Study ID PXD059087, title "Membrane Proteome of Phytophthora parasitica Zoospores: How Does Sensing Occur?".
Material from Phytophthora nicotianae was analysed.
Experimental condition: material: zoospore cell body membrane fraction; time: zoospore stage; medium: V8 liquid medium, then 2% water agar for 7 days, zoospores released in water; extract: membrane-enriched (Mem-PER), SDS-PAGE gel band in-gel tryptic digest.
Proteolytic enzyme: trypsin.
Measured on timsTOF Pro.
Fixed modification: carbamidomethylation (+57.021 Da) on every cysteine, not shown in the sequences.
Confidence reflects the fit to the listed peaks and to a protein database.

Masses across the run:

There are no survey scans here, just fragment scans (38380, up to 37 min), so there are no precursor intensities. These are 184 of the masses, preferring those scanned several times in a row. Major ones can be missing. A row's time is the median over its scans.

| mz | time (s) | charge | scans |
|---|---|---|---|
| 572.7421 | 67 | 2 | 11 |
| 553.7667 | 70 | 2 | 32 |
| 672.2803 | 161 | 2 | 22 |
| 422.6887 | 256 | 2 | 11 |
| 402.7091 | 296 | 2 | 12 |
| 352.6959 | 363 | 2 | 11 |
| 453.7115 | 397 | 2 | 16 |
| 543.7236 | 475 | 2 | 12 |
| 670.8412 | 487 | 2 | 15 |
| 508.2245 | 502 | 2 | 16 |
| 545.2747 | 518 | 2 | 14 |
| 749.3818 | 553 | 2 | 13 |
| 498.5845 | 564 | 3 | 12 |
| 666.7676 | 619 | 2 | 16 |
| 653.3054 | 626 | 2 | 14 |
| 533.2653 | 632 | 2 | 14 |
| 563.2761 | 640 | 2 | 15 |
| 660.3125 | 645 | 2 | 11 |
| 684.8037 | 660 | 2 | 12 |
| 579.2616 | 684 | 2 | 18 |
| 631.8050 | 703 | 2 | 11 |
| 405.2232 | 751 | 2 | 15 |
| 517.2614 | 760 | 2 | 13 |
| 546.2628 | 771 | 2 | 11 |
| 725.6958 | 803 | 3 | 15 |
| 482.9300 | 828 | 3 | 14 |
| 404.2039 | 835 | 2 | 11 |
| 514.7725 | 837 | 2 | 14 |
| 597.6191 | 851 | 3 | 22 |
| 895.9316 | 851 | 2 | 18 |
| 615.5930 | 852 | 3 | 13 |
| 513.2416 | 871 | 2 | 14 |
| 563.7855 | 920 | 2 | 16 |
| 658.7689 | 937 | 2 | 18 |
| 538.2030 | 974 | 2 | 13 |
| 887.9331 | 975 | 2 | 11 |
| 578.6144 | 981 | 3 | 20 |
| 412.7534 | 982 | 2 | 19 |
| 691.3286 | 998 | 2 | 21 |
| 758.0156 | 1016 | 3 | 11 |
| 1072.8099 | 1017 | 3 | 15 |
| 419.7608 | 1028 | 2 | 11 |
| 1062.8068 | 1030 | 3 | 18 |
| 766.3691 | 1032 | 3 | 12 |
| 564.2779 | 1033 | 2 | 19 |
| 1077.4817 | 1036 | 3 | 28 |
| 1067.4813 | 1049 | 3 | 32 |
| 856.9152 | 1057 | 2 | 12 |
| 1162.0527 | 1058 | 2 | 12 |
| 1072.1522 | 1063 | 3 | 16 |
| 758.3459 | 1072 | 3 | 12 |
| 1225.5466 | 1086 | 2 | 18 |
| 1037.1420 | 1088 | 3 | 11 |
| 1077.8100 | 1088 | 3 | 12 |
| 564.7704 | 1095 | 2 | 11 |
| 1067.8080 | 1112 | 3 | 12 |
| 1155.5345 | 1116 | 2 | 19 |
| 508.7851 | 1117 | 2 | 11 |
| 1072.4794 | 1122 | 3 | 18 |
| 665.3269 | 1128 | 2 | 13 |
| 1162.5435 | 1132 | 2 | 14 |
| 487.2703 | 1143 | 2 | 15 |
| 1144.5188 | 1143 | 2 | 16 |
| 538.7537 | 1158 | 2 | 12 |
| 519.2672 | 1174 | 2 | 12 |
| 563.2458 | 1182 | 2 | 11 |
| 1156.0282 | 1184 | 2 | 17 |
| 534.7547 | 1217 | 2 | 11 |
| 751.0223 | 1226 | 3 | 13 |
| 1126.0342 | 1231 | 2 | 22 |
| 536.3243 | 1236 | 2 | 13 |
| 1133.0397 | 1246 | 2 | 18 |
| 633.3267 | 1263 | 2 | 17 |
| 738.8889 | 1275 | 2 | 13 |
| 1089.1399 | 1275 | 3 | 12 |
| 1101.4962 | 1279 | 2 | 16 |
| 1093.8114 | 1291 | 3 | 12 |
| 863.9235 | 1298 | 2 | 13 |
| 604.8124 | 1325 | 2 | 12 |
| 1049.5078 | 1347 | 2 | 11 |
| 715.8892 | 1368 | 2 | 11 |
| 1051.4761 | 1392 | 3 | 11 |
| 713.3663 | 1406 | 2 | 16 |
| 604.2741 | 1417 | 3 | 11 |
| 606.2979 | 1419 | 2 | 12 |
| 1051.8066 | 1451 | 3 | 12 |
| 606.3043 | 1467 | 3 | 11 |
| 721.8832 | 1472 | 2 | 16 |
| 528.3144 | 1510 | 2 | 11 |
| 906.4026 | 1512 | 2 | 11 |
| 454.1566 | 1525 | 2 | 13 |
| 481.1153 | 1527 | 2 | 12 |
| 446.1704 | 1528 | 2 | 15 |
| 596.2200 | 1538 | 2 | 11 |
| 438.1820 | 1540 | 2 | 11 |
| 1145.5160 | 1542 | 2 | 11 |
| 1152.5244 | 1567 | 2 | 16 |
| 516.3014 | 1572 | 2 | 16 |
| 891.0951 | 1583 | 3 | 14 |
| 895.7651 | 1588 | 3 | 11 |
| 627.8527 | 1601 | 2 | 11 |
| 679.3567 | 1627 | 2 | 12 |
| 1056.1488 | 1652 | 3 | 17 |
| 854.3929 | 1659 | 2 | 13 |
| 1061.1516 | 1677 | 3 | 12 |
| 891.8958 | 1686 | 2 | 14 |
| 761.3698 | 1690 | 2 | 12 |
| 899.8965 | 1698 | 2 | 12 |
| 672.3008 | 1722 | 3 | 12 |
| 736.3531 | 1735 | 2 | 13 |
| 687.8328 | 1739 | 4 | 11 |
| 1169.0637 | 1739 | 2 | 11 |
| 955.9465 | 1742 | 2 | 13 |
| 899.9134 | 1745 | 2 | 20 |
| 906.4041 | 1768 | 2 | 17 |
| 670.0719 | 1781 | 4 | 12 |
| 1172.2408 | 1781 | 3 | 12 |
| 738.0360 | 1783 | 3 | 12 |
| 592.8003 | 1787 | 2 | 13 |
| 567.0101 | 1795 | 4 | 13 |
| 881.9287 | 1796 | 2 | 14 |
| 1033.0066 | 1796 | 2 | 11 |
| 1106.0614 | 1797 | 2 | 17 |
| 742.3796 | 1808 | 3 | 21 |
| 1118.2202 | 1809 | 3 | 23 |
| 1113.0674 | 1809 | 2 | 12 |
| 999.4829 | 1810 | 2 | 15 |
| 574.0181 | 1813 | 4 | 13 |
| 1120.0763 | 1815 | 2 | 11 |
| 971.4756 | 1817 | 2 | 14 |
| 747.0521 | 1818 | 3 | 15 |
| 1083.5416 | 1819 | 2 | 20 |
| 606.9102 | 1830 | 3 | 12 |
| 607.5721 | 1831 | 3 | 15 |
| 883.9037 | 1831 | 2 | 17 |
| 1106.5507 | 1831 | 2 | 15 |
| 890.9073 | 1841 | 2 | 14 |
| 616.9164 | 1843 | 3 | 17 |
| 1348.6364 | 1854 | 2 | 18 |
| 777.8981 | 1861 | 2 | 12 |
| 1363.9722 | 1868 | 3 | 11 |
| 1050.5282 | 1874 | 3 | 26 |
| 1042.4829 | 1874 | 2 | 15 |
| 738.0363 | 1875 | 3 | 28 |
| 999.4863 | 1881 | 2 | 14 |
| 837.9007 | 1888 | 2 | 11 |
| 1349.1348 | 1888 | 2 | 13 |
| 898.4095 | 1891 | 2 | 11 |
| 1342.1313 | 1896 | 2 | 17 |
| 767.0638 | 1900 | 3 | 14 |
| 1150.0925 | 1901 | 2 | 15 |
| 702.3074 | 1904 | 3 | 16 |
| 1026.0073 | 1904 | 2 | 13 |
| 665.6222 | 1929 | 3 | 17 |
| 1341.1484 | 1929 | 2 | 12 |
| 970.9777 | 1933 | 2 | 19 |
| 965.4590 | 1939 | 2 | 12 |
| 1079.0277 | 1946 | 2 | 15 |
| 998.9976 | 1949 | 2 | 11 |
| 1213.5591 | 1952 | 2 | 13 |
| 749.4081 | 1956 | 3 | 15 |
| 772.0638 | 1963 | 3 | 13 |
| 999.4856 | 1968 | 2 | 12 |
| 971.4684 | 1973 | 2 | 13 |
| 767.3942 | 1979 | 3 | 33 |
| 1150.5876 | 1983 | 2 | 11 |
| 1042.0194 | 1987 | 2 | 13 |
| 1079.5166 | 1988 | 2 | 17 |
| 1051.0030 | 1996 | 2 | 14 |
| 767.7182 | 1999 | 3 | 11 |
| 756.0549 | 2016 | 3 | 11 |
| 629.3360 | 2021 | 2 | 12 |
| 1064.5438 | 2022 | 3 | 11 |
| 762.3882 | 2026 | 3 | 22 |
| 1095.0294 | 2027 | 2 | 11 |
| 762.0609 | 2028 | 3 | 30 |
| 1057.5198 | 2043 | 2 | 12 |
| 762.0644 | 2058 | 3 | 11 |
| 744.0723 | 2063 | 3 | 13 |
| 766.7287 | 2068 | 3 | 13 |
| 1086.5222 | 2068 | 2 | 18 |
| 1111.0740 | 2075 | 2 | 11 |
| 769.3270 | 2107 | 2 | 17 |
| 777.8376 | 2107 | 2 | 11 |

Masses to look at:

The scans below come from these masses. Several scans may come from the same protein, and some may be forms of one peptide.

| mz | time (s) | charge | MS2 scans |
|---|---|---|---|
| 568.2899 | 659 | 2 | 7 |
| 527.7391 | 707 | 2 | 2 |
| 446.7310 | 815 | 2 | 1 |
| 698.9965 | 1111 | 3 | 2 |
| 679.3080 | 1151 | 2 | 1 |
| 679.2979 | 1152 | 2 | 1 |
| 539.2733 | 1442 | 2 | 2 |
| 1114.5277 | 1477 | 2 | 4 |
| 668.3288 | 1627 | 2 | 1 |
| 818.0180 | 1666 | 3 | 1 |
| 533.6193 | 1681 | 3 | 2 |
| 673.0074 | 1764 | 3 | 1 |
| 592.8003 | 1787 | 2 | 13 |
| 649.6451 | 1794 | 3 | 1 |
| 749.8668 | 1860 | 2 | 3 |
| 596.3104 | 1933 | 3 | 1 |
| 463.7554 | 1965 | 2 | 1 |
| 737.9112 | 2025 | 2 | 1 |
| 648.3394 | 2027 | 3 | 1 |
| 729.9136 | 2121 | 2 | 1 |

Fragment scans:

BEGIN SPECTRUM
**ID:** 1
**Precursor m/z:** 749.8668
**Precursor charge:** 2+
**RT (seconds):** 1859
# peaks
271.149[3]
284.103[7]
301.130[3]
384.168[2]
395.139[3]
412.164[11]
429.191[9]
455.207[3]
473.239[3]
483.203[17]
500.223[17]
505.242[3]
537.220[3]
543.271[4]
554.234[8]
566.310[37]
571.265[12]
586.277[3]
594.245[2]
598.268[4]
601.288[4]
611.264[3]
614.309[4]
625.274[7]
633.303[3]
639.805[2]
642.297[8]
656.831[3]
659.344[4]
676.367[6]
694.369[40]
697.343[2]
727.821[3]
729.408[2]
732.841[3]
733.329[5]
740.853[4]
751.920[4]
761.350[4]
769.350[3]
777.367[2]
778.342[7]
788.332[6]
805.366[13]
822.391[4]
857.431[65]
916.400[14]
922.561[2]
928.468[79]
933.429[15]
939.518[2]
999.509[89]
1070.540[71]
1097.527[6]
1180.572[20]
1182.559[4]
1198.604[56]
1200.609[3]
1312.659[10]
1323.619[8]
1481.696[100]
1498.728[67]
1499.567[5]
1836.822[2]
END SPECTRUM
Peptide call: WNQAAAYQPFFR
Confidence in the match: 99%
Lower-ranked matches: none
From: Glucosidase II subunit alpha (L914_03087, W2P0H8)
Peak assignments: y8 (999.509), y7 (928.468), y9 (1070.540), prec (1498.728), y6 (857.431), y10 (1198.604), y5 (694.369), y4 (566.310), b4 (500.223), b4-17 (483.203), b8 (933.429), b8-17 (916.400), b7 (805.366), b5 (571.265), b3-17 (412.164), y11 (1312.659), b3 (429.191), b5-17 (554.234), b6 (642.297), b2-17 (284.103), b6-17 (625.274), b7-17 (788.332), a6 (614.309), a5 (543.271), prec-18(2+) (740.853), y11(2+) (656.831), b2 (301.130), a7 (777.367)

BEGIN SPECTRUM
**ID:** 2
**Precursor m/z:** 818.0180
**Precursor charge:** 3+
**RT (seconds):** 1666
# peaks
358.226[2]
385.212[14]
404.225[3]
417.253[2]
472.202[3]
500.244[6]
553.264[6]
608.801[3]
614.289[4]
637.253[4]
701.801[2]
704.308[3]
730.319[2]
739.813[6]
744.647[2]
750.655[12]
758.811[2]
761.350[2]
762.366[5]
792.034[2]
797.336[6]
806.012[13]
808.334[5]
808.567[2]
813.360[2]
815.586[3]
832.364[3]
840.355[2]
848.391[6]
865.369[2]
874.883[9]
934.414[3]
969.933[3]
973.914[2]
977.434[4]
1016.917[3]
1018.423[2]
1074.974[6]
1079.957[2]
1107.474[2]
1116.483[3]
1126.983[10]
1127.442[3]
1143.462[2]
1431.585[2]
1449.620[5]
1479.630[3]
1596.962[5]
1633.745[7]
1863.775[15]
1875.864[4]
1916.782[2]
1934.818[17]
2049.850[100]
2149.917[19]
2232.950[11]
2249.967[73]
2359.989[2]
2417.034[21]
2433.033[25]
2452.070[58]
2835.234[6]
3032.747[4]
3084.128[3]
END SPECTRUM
Peptide call: TTTVDADGNVEGWEESFGGHTDK
Confidence in the match: 99%
Lower-ranked matches: none
From: Glucosidase II subunit alpha (L914_03087, W2P0H8)
Peak assignments: y19 (2049.850), y21 (2249.967), prec (2452.070), y18 (1934.818), y17 (1863.775), b4-18 (385.212), y21(3+) (750.655), y21-17 (2232.950), y16(2+) (874.883), y8 (848.391), y4 (500.244), y13(2+) (739.813), y20(2+) (1074.974), y9 (977.434), y6 (614.289), b7 (704.308), y19-17(2+) (1016.917), y21-18(2+) (1116.483), y18-18 (1916.782), y7 (761.350)

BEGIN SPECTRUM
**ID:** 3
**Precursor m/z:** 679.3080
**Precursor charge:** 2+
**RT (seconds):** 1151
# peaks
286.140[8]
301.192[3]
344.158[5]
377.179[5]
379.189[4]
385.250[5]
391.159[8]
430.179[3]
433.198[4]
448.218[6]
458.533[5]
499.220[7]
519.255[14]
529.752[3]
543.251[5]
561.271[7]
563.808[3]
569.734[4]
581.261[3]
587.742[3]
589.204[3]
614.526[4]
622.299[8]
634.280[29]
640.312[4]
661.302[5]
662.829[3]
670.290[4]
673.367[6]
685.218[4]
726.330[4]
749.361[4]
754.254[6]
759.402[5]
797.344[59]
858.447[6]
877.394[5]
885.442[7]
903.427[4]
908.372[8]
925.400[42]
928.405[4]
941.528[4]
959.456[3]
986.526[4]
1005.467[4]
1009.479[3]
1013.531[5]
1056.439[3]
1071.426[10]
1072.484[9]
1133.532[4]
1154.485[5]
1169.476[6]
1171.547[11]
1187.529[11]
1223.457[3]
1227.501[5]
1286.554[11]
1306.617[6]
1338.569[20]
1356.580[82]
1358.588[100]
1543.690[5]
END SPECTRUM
Peptide call: AVDFQYDAASDR
Confidence in the match: 99%
Lower-ranked matches: none
From: Glucosidase II subunit alpha (L914_03087, W2P0H8)
Peak assignments: y7 (797.344), y8 (925.400), y6 (634.280), y5 (519.255), y11 (1286.554), y9 (1072.484), internal-DFQ (391.159), b3 (286.140), y8-17 (908.372), b5 (561.271), y4 (448.218), y10-18 (1169.476), y3 (377.179), b5-18 (543.251), prec-18(2+) (670.290)

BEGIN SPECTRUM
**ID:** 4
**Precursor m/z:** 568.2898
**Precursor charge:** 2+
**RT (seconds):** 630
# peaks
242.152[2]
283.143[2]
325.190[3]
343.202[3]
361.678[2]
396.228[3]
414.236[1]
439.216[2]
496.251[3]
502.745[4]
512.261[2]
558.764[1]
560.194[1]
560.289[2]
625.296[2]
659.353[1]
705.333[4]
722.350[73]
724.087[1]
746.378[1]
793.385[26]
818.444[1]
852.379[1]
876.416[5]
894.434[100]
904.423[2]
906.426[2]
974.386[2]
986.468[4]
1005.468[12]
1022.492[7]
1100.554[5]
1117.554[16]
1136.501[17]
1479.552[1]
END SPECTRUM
Peptide call: IQTAPEGTYR
Confidence in the match: 99%
Lower-ranked matches: none
From: Sorting nexin-2 (AM588_10006874, A0A0W8DHQ2)
Peak assignments: y8 (894.434), y6 (722.350), y7 (793.385), y9-17 (1005.468), y9 (1022.492), y8-18 (876.416), y9-18(2+) (502.745), b3 (343.202), y4 (496.251), b4-18 (396.228), b3-18 (325.190), b2 (242.152), y5 (625.296), y6(2+) (361.678), b4 (414.236)

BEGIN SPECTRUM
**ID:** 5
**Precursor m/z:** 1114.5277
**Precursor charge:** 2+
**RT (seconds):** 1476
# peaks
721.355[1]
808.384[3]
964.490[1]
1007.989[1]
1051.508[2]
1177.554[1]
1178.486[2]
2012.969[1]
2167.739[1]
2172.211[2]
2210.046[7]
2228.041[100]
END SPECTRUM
Peptide call: TNSNTGNLEFVSGVSTGTGNSGK
Confidence in the match: 60%
Lower-ranked matches: none
From: Uncharacterized protein (L915_01571, W2HLS3), if the peptide is right
Peak assignments: y9 (808.384), y12 (1051.508), y8 (721.355), b11 (1177.554), y21 (2012.969)

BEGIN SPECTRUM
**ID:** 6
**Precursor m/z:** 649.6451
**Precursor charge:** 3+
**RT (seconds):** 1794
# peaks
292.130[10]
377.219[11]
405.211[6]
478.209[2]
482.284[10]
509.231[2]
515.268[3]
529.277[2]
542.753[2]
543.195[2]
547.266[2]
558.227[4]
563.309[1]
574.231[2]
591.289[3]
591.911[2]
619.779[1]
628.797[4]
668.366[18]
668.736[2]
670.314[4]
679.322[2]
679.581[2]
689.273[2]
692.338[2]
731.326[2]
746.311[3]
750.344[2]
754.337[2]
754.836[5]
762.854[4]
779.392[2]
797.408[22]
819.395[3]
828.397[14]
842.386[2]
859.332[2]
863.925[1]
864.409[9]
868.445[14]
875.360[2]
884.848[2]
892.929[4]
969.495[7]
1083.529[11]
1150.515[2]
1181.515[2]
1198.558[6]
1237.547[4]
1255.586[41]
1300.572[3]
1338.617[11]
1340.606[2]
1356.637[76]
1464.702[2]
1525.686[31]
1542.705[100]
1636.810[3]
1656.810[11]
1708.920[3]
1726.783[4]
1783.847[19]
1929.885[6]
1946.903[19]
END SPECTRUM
Peptide call: YGAIWTGDNTAEWGHLR
Confidence in the match: 99%
Lower-ranked matches: none
From: Glucosidase II subunit alpha (L914_03087, W2P0H8)
Peak assignments: y13 (1542.705), y12 (1356.637), y11 (1255.586), y13-17 (1525.686), y6 (797.408), prec (1946.903), y16 (1783.847), y5 (668.366), y14(2+) (828.397), y7 (868.445), a4 (377.219), y9 (1083.529), y12-18 (1338.617), b3 (292.130), y4 (482.284), y8 (969.495), y10 (1198.558), b4 (405.211), y11-18 (1237.547), y13-18(2+) (762.854), y12-17(2+) (670.314), y14-18(2+) (819.395), b5 (591.289), b6 (692.338), y6-18 (779.392), y10-17 (1181.515), b11 (1150.515), y11-17(2+) (619.779), y15(2+) (863.925)

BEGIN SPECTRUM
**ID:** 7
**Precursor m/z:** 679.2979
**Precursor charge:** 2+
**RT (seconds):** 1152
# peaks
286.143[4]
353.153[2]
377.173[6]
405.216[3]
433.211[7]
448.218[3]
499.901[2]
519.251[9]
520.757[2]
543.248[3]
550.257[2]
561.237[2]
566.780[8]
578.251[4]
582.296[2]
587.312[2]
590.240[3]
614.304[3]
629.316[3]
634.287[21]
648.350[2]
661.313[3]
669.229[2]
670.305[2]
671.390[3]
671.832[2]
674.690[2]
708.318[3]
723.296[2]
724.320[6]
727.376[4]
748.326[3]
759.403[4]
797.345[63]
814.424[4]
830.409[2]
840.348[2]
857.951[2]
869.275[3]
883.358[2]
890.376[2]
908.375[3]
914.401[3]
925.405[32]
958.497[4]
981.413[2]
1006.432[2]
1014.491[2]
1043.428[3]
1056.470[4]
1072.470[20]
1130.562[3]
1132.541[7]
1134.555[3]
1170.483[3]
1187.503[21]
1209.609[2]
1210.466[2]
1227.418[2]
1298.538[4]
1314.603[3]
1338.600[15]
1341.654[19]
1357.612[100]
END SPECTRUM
Same precursor as scan 3 and at about the same time. Shared peaks include that scan's b3, y3, y4, y5, y6, y7, y8 and y9.
Peptide call: AVDFQYDAASDR
Confidence in the match: 90%
Lower-ranked matches: none
From: Glucosidase II subunit alpha (L914_03087, W2P0H8)
Peak assignments: prec (1357.612), y7 (797.345), y8 (925.405), y10 (1187.503), y6 (634.287), y9 (1072.470), y5 (519.251), b4 (433.211), y3 (377.173), b6 (724.320), b3 (286.143), y10-17 (1170.483), y8-17 (908.375), b5-18 (543.248), a4 (405.216), y4 (448.218), prec-18(2+) (670.305), b9 (981.413)

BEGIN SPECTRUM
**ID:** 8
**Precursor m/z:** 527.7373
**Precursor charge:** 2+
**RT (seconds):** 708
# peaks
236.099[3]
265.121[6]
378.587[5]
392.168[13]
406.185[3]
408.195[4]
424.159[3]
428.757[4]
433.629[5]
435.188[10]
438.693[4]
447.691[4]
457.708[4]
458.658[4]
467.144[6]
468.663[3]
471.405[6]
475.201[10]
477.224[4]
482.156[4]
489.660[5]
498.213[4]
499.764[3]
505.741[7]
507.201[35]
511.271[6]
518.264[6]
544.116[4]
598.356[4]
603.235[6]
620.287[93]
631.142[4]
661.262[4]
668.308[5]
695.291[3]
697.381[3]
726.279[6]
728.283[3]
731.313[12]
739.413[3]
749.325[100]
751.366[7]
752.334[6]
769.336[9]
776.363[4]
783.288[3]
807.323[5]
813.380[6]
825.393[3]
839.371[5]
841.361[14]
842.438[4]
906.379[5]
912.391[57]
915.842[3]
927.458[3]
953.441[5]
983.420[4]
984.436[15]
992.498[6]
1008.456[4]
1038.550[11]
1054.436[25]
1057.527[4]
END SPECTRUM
Peptide call: AAYEIDCGR
Confidence in the match: 99%
Lower-ranked matches: none
From: Medium-chain specific acyl-CoA dehydrogenase, mitochondrial (L914_21110, W2M4L3)
Peak assignments: y6 (749.325), y5 (620.287), y7 (912.391), y4 (507.201), y3 (392.168), y6-18 (731.313), b4 (435.188), y8 (983.420), y7-18(2+) (447.691)

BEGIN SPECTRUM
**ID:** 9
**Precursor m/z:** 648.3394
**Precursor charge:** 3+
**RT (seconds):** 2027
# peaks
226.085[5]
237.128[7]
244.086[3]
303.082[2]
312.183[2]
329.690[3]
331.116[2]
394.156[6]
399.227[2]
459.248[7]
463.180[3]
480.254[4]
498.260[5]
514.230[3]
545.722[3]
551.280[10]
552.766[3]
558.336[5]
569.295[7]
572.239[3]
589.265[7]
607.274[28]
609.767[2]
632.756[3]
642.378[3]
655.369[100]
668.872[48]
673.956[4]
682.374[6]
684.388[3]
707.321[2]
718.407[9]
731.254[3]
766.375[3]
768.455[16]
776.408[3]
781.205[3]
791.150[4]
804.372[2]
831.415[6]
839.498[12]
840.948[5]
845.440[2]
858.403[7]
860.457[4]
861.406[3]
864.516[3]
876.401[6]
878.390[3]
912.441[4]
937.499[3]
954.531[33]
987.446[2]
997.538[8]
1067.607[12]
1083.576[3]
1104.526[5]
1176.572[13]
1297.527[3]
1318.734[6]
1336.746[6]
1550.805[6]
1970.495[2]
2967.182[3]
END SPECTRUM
Peptide call: TYENVPATLDAIPVFHR
Confidence in the match: 99%
Lower-ranked matches: none
From: Glucosidase II subunit alpha (L914_03087, W2P0H8)
Peak assignments: y5 (655.369), y12(2+) (668.872), y8 (954.531), b5 (607.274), y6 (768.455), y7 (839.498), y9 (1067.607), y13(2+) (718.407), a2 (237.128), internal-PATLDA (569.295), b5-18 (589.265), y3 (459.248), b8-18 (858.403), b3 (394.156), y12-18 (1318.734), b8 (876.401), y12 (1336.746), internal-PATLD (498.260), b10 (1104.526), y8-17 (937.499), y2 (312.183)

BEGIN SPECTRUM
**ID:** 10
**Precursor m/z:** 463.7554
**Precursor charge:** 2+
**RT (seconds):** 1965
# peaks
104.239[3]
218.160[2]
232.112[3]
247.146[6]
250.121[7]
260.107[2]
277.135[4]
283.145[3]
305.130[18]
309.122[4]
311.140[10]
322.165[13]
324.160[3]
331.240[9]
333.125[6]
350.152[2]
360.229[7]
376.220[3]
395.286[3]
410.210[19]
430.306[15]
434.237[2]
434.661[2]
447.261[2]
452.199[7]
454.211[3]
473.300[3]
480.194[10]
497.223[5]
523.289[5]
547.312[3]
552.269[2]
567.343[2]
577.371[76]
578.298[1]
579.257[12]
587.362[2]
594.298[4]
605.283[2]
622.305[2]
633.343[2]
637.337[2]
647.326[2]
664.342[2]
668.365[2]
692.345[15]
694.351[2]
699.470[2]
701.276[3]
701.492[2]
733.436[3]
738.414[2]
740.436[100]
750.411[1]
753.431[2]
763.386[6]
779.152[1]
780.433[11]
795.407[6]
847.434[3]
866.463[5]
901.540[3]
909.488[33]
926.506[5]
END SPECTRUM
Peptide call: WYFVLAK
Confidence in the match: 85%
Lower-ranked matches: none
From: Medium-chain specific acyl-CoA dehydrogenase, mitochondrial (L914_21110, W2M4L3)
Peak assignments: y6 (740.436), y5 (577.371), internal-YFV (410.210), y4 (430.306), internal-YF (311.140), y3 (331.240), internal-FVL (360.229), internal-FV (247.146), b3 (497.223), internal-YF-28 (283.145), b2 (350.152)

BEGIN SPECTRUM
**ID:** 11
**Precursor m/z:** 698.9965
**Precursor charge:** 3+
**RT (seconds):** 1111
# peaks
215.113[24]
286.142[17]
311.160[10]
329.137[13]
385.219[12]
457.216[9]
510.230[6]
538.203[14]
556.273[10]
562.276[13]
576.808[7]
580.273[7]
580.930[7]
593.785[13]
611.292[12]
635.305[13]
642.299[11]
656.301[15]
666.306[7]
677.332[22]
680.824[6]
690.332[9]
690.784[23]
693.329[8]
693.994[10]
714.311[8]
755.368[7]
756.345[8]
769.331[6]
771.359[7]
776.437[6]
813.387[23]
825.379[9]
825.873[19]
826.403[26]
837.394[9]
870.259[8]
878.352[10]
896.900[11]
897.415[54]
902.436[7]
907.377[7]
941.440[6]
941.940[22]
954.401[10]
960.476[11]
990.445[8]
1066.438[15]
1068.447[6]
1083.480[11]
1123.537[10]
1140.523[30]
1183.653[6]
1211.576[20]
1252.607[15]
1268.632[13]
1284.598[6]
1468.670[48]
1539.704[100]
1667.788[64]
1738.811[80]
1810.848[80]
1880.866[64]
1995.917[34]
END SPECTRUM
Peptide call: VDAAAQADAAADQAAVDAHEGK
Confidence in the match: 99%
Lower-ranked matches: none
From: Glucosidase II subunit alpha (L914_03087, W2P0H8)
Peak assignments: y16 (1539.704), y18 (1738.811), y20 (1880.866), y17 (1667.788), y15 (1468.670), y21 (1995.917), y11 (1140.523), y8 (826.403), b9 (813.387), y14(2+) (677.332), y12 (1211.576), y17-17(2+) (825.873), b3 (286.142), y6 (656.301), y19-17(2+) (896.900), b6 (556.273), y17-18(2+) (825.379), prec-17(3+) (693.329), y7 (755.368)

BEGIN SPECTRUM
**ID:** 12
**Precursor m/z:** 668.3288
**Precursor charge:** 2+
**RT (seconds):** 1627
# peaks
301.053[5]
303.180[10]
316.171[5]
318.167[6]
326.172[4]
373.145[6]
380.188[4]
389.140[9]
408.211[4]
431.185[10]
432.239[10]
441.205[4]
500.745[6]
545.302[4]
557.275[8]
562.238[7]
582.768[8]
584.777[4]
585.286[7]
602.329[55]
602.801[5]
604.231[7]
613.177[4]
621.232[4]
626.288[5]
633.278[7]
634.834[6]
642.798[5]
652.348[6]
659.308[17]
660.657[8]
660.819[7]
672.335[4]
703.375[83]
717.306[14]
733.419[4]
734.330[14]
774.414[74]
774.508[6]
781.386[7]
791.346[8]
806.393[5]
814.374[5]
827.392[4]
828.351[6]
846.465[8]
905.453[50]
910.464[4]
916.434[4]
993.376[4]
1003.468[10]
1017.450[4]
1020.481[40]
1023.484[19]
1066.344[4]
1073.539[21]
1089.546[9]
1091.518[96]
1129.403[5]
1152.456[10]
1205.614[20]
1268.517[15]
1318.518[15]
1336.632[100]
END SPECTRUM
Peptide call: MLADMATGIEAGR
Confidence in the match: 99%
Lower-ranked matches: none
From: Medium-chain specific acyl-CoA dehydrogenase, mitochondrial (L914_21110, W2M4L3)
Peak assignments: y11 (1091.518), y7 (703.375), y8 (774.414), y6 (602.329), y9 (905.453), y10 (1020.481), b7 (734.330), y3 (303.180), b8 (791.346), b5 (562.238), b6 (633.278), b3 (316.171), y12(2+) (602.801), y5 (545.302)

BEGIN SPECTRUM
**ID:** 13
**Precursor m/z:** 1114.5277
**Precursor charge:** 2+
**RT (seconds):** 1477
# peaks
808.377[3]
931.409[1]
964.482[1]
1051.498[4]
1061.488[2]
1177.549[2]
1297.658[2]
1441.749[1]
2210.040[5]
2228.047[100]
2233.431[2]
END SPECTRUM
Peptide call: TNSNTGNLEFVSGVSTGTGNSGK
Confidence in the match: 60%
Lower-ranked matches: none
From: Uncharacterized protein (L915_01571, W2HLS3), if the peptide is right
Peak assignments: prec (2228.047), y12 (1051.498), y9 (808.377), b11 (1177.549), b9 (931.409)

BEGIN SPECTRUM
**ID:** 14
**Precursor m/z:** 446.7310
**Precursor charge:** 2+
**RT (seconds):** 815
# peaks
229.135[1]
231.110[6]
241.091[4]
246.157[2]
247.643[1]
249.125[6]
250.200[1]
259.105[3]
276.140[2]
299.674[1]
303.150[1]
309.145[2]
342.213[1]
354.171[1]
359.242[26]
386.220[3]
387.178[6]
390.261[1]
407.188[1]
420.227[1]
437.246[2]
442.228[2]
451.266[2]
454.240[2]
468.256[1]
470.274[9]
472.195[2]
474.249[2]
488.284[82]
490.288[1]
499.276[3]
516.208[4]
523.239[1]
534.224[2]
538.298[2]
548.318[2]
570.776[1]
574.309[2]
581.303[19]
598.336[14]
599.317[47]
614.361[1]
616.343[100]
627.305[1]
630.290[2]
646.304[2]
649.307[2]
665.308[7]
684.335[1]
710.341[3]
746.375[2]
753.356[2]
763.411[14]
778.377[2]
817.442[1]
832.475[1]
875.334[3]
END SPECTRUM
Peptide call: EFQELAR
Confidence in the match: 95%
Lower-ranked matches: none
From: Medium-chain specific acyl-CoA dehydrogenase, mitochondrial (L914_21110, W2M4L3)
Peak assignments: y5 (616.343), y4 (488.284), y5-17 (599.317), y3 (359.242), y5-18 (598.336), y6 (763.411), y4-18 (470.274), a2 (249.125), b4-18 (516.208), b2-18 (259.105), y2 (246.157), b4 (534.224), internal-QELA (442.228), y3-17 (342.213)

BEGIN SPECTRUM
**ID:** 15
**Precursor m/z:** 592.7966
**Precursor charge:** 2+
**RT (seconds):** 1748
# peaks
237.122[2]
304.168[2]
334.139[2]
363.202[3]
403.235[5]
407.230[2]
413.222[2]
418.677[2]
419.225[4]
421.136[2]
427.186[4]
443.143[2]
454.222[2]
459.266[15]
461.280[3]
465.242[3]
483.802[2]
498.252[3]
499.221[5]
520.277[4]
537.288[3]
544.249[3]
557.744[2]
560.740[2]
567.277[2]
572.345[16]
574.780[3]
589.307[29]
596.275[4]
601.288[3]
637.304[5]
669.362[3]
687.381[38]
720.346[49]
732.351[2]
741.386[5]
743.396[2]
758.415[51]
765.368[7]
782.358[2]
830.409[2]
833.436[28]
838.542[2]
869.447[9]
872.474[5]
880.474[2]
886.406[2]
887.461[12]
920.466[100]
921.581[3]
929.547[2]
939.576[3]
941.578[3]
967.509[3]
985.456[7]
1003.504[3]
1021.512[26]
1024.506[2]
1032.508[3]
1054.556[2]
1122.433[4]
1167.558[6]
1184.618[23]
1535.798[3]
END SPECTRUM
Peptide call: YTSLMWVER
Confidence in the match: 99%
Lower-ranked matches: none
From: Glucosidase II subunit alpha (L914_03087, W2P0H8)
Peak assignments: y7 (920.466), y5 (720.346), y4 (589.307), y6 (833.436), y8 (1021.512), y3 (403.235), b5 (596.275), y8-18 (1003.504), b4 (465.242), a2 (237.122), b6 (782.358), b3-18 (334.139)

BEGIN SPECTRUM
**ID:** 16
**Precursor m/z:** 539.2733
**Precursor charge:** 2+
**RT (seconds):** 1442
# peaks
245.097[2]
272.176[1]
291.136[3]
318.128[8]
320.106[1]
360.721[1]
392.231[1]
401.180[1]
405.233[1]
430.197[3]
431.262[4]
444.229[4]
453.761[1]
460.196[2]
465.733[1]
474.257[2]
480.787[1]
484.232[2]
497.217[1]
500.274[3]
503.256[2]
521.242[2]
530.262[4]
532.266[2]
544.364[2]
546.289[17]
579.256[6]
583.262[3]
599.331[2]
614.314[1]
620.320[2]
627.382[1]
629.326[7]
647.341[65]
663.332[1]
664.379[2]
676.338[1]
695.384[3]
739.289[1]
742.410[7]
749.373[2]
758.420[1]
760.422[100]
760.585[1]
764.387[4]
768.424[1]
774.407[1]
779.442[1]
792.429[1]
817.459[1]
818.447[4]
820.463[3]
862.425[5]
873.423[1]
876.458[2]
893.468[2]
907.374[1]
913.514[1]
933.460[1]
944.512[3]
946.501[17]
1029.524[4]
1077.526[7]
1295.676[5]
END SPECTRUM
Peptide call: MWITN[+0.9840]GGVAK
Confidence in the match: 99%
Lower-ranked matches: none
From: Medium-chain specific acyl-CoA dehydrogenase, mitochondrial (L914_21110, W2M4L3)
Peak assignments: y8 (760.422), y7 (647.341), y9 (946.501), y6 (546.289), b2 (318.128), y7-18 (629.326), y8-18 (742.410), y5 (431.262), b4 (532.266)

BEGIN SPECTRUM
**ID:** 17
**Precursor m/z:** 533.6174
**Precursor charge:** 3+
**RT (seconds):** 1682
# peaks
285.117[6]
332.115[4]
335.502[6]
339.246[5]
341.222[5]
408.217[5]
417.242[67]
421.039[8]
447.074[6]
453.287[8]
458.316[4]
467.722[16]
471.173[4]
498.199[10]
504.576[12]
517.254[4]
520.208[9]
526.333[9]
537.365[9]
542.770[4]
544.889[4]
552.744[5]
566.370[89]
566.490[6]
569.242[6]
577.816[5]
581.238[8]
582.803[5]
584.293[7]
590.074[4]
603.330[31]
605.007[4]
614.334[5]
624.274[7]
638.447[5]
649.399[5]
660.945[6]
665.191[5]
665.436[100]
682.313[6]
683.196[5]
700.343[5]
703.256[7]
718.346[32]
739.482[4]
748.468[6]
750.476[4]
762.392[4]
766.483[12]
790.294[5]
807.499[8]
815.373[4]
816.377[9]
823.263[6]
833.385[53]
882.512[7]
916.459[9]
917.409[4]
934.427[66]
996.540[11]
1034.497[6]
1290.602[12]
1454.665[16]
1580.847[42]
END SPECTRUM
Peptide call: KPQVLVTDDWELR
Confidence in the match: 90%
Lower-ranked matches: none
From: Glucosidase II subunit alpha (L914_03087, W2P0H8)
Peak assignments: b6 (665.436), b5 (566.370), y3 (417.242), y7 (934.427), y6 (833.385), y5 (718.346), y4 (603.330), y7(2+) (467.722), b7 (766.483), b9 (996.540), b4 (453.287), b7-18 (748.468), y10-18(2+) (614.334), internal-QVL (341.222), b10-18(2+) (582.803), y5-18 (700.343), y8(2+) (517.254), y6-18 (815.373), y7-17 (917.409)

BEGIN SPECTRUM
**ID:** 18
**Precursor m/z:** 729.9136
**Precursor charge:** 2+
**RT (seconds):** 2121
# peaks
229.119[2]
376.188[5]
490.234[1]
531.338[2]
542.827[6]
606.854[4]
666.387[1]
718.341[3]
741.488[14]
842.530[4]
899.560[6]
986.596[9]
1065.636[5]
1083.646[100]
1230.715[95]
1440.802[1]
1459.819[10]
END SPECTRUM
Peptide call: VEFPSGTPLLSLAK
Confidence in the match: 90%
Lower-ranked matches: none
From: Uncharacterized protein (L915_01571, W2HLS3)
Peak assignments: y11 (1083.646), y12 (1230.715), y7 (741.488), y10 (986.596), y9 (899.560), b3 (376.188), y11-18 (1065.636), y8 (842.530), y12-18(2+) (606.854), b7 (718.341), b2 (229.119)

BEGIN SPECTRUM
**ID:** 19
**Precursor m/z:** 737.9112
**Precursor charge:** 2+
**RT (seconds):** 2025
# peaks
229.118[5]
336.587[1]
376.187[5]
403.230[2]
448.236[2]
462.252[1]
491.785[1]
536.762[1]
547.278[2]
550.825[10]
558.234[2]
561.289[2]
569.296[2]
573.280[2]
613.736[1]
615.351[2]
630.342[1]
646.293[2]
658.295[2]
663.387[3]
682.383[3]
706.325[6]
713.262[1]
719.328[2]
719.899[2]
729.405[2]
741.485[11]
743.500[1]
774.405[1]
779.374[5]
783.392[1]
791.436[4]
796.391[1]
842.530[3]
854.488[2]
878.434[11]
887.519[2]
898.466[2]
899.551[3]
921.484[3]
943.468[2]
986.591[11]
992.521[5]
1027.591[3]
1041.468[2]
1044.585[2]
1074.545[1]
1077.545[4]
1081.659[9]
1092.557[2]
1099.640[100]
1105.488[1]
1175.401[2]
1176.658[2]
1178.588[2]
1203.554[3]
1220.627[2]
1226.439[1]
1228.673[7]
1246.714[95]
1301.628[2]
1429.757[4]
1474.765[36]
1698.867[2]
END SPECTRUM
Peptide call: VEFP[+15.9949]SGTPLLSLAK
Confidence in the match: 40%
Lower-ranked matches: none
From: Uncharacterized protein (L915_01571, W2HLS3), if the peptide is right
Peak assignments: y11 (1099.640), y12 (1246.714), y10 (986.591), y7 (741.485), y12-18 (1228.673), b2 (229.118), b3 (376.187), y9 (899.551), y8 (842.530), prec-17(2+) (729.405), internal-P[+15.9949]SGTPL (569.296), y12-17(2+) (615.351)

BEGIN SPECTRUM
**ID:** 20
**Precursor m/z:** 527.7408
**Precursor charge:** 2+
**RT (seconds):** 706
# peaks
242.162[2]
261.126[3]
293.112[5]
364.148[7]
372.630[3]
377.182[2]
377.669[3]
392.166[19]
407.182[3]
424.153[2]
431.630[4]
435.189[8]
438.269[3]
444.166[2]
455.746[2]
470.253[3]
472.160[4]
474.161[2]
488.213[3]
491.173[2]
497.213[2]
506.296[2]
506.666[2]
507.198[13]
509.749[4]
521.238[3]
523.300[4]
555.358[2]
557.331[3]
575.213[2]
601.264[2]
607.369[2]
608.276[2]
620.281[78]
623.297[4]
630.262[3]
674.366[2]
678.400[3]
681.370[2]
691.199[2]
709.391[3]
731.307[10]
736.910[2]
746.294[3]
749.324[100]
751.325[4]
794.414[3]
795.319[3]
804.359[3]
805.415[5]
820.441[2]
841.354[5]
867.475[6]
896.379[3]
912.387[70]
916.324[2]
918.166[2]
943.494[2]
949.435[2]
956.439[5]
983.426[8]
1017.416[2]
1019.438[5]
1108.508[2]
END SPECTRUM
Same precursor as scan 8 and at about the same time. Recurring here: scan 8's b4, y4, y5, y6, y7 and y8.
Peptide call: AAYEIDCGR
Confidence in the match: 90%
Lower-ranked matches: none
From: Medium-chain specific acyl-CoA dehydrogenase, mitochondrial (L914_21110, W2M4L3)
Peak assignments: y6 (749.324), y5 (620.281), y7 (912.387), y4 (507.198), y6-18 (731.307), y8 (983.426), b4 (435.189), internal-AYE (364.148), internal-YE (293.112)

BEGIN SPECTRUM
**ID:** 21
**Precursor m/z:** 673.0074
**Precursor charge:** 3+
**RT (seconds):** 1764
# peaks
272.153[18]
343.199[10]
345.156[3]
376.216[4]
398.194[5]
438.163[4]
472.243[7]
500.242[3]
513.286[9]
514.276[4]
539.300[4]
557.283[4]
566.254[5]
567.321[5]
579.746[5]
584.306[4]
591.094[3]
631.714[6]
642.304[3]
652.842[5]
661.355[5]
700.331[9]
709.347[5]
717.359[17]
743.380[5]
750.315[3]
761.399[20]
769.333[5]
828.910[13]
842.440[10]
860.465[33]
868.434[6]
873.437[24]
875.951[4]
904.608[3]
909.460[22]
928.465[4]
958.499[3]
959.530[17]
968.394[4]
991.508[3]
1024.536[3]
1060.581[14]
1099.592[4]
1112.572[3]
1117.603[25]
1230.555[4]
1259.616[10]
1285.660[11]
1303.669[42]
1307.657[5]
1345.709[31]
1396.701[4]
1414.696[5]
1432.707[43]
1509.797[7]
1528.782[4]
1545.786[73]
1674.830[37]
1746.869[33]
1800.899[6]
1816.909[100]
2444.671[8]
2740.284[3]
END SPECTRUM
Peptide call: SLAAELEGEGTVVTFHQTK
Confidence in the match: 99%
Lower-ranked matches: none
From: Glucosidase II subunit alpha (L914_03087, W2P0H8)
Peak assignments: y17 (1816.909), y14 (1545.786), y13 (1432.707), y12 (1303.669), y15 (1674.830), y7 (860.465), y10 (1117.603), y16(2+) (873.437), y6 (761.399), y8 (959.530), y9 (1060.581), y15-18(2+) (828.910), y12-18 (1285.660), y7-18 (842.440), b4 (343.199), y4 (513.286), b5 (472.243), b6-18 (567.321), y13-18 (1414.696), y6-18 (743.380), y10-18 (1099.592), y3 (376.216), y14-17 (1528.782)

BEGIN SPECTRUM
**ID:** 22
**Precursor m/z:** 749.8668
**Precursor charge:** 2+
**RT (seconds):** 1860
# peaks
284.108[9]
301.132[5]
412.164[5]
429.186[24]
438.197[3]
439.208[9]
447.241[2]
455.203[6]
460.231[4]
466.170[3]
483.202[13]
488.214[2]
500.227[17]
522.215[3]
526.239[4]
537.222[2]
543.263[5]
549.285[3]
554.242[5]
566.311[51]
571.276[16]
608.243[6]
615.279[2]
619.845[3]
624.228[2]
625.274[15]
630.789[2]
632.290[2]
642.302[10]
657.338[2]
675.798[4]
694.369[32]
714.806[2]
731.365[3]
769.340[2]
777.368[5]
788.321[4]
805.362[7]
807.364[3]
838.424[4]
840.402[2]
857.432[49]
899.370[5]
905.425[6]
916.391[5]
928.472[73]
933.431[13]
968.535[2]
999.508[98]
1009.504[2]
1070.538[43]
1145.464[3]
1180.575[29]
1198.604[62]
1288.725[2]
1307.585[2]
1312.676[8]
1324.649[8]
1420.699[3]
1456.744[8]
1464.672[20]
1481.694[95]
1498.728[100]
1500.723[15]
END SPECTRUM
The same precursor as scan 1 and at about the same time. Recurring here: that scan's b8, y4, y5, y6, y7, y8, y9 and y10.
Peptide call: WNQAAAYQPFFR
Confidence in the match: 99%
Lower-ranked matches: none
From: Glucosidase II subunit alpha (L914_03087, W2P0H8)
Peak assignments: prec (1498.728), y8 (999.508), y7 (928.472), y10 (1198.604), y4 (566.311), y6 (857.432), y9 (1070.538), y5 (694.369), b3 (429.186), b4 (500.227), b6-17 (625.274), b8 (933.431), b4-17 (483.202), b6 (642.302), b7 (805.362), a8 (905.425), b2 (301.132), a7 (777.368), b3-17 (412.164), b5-17 (554.242), b8-17 (916.391), y4-17 (549.285), b11-17 (1307.585), y6-17 (840.402)

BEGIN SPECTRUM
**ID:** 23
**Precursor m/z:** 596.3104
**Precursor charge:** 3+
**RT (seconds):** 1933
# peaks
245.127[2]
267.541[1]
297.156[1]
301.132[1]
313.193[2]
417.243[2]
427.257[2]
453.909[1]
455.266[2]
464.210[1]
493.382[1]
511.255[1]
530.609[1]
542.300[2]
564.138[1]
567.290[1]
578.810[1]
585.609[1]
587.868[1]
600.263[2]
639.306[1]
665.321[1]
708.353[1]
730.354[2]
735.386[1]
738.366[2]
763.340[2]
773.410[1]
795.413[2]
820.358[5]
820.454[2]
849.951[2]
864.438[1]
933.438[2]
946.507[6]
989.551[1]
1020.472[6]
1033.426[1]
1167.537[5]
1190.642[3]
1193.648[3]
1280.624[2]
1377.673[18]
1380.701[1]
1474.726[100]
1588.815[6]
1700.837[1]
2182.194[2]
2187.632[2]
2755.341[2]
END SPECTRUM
Peptide call: AQLPPLFSLGYHQCR
Confidence in the match: 99%
Lower-ranked matches: none
From: Glucosidase II subunit alpha (L914_03087, W2P0H8)
Peak assignments: y12 (1474.726), y11 (1377.673), y8 (1020.472), y9 (1167.537), y6 (820.358), y5 (763.340), y7 (933.438), y4 (600.263), b3 (313.193), internal-PPLF (455.266), y10 (1280.624), internal-PPLFS (542.300), internal-YH (301.132)

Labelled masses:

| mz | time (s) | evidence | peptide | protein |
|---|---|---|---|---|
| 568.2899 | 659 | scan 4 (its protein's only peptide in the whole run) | IQTAPEGTYR | Sorting nexin-2 (A0A0W8DHQ2) (rests on one peptide) |
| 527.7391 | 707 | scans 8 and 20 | AAYEIDCGR | Medium-chain specific acyl-CoA dehydrogenase, mitochondrial (W2M4L3) |
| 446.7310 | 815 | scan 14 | EFQELAR | Medium-chain specific acyl-CoA dehydrogenase, mitochondrial (W2M4L3) |
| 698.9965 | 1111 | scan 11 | VDAAAQADAAADQAAVDAHEGK | Glucosidase II subunit alpha (W2P0H8) |
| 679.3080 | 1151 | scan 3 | AVDFQYDAASDR | Glucosidase II subunit alpha (W2P0H8) |
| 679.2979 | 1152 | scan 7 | AVDFQYDAASDR | Glucosidase II subunit alpha (W2P0H8) |
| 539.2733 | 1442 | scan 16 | MWITN[+0.9840]GGVAK | Medium-chain specific acyl-CoA dehydrogenase, mitochondrial (W2M4L3) |
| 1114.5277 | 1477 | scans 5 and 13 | TNSNTGNLEFVSGVSTGTGNSGK (uncertain) | Uncharacterized protein (W2HLS3), if the peptide is right |
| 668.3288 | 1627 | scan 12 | MLADMATGIEAGR | Medium-chain specific acyl-CoA dehydrogenase, mitochondrial (W2M4L3) |
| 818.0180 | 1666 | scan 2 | TTTVDADGNVEGWEESFGGHTDK | Glucosidase II subunit alpha (W2P0H8) |
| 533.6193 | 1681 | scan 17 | KPQVLVTDDWELR | Glucosidase II subunit alpha (W2P0H8) |
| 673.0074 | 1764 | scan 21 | SLAAELEGEGTVVTFHQTK | Glucosidase II subunit alpha (W2P0H8) |
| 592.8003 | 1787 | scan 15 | YTSLMWVER | Glucosidase II subunit alpha (W2P0H8) |
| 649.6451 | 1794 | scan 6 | YGAIWTGDNTAEWGHLR | Glucosidase II subunit alpha (W2P0H8) |
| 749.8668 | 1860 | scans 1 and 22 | WNQAAAYQPFFR | Glucosidase II subunit alpha (W2P0H8) |
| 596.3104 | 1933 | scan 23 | AQLPPLFSLGYHQCR | Glucosidase II subunit alpha (W2P0H8) |
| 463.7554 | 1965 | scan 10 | WYFVLAK | Medium-chain specific acyl-CoA dehydrogenase, mitochondrial (W2M4L3) |
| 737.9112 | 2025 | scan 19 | VEFP[+15.9949]SGTPLLSLAK (only a guess) | Uncharacterized protein (W2HLS3), if the peptide is right |
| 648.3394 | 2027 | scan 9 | TYENVPATLDAIPVFHR | Glucosidase II subunit alpha (W2P0H8) |
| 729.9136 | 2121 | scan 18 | VEFPSGTPLLSLAK | Uncharacterized protein (W2HLS3) |

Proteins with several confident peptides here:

- Scans 1, 2, 3, 6, 7, 9, 11, 15, 17, 21, 22 and 23: 10 peptides of Glucosidase II subunit alpha (L914_03087, W2P0H8). These scans cover residues 206-227, 256-278, 427-441, 674-690, 726-737, 858-874, 920-938, 955-963, 986-997 and 1002-1014 of its 1022 residues.
- Scans 8, 10, 12, 14, 16 and 20: 5 peptides of Medium-chain specific acyl-CoA dehydrogenase, mitochondrial (L914_21110, W2M4L3). These scans cover residues 46-52, 189-205, 319-331 and 337-345 of its 420 residues.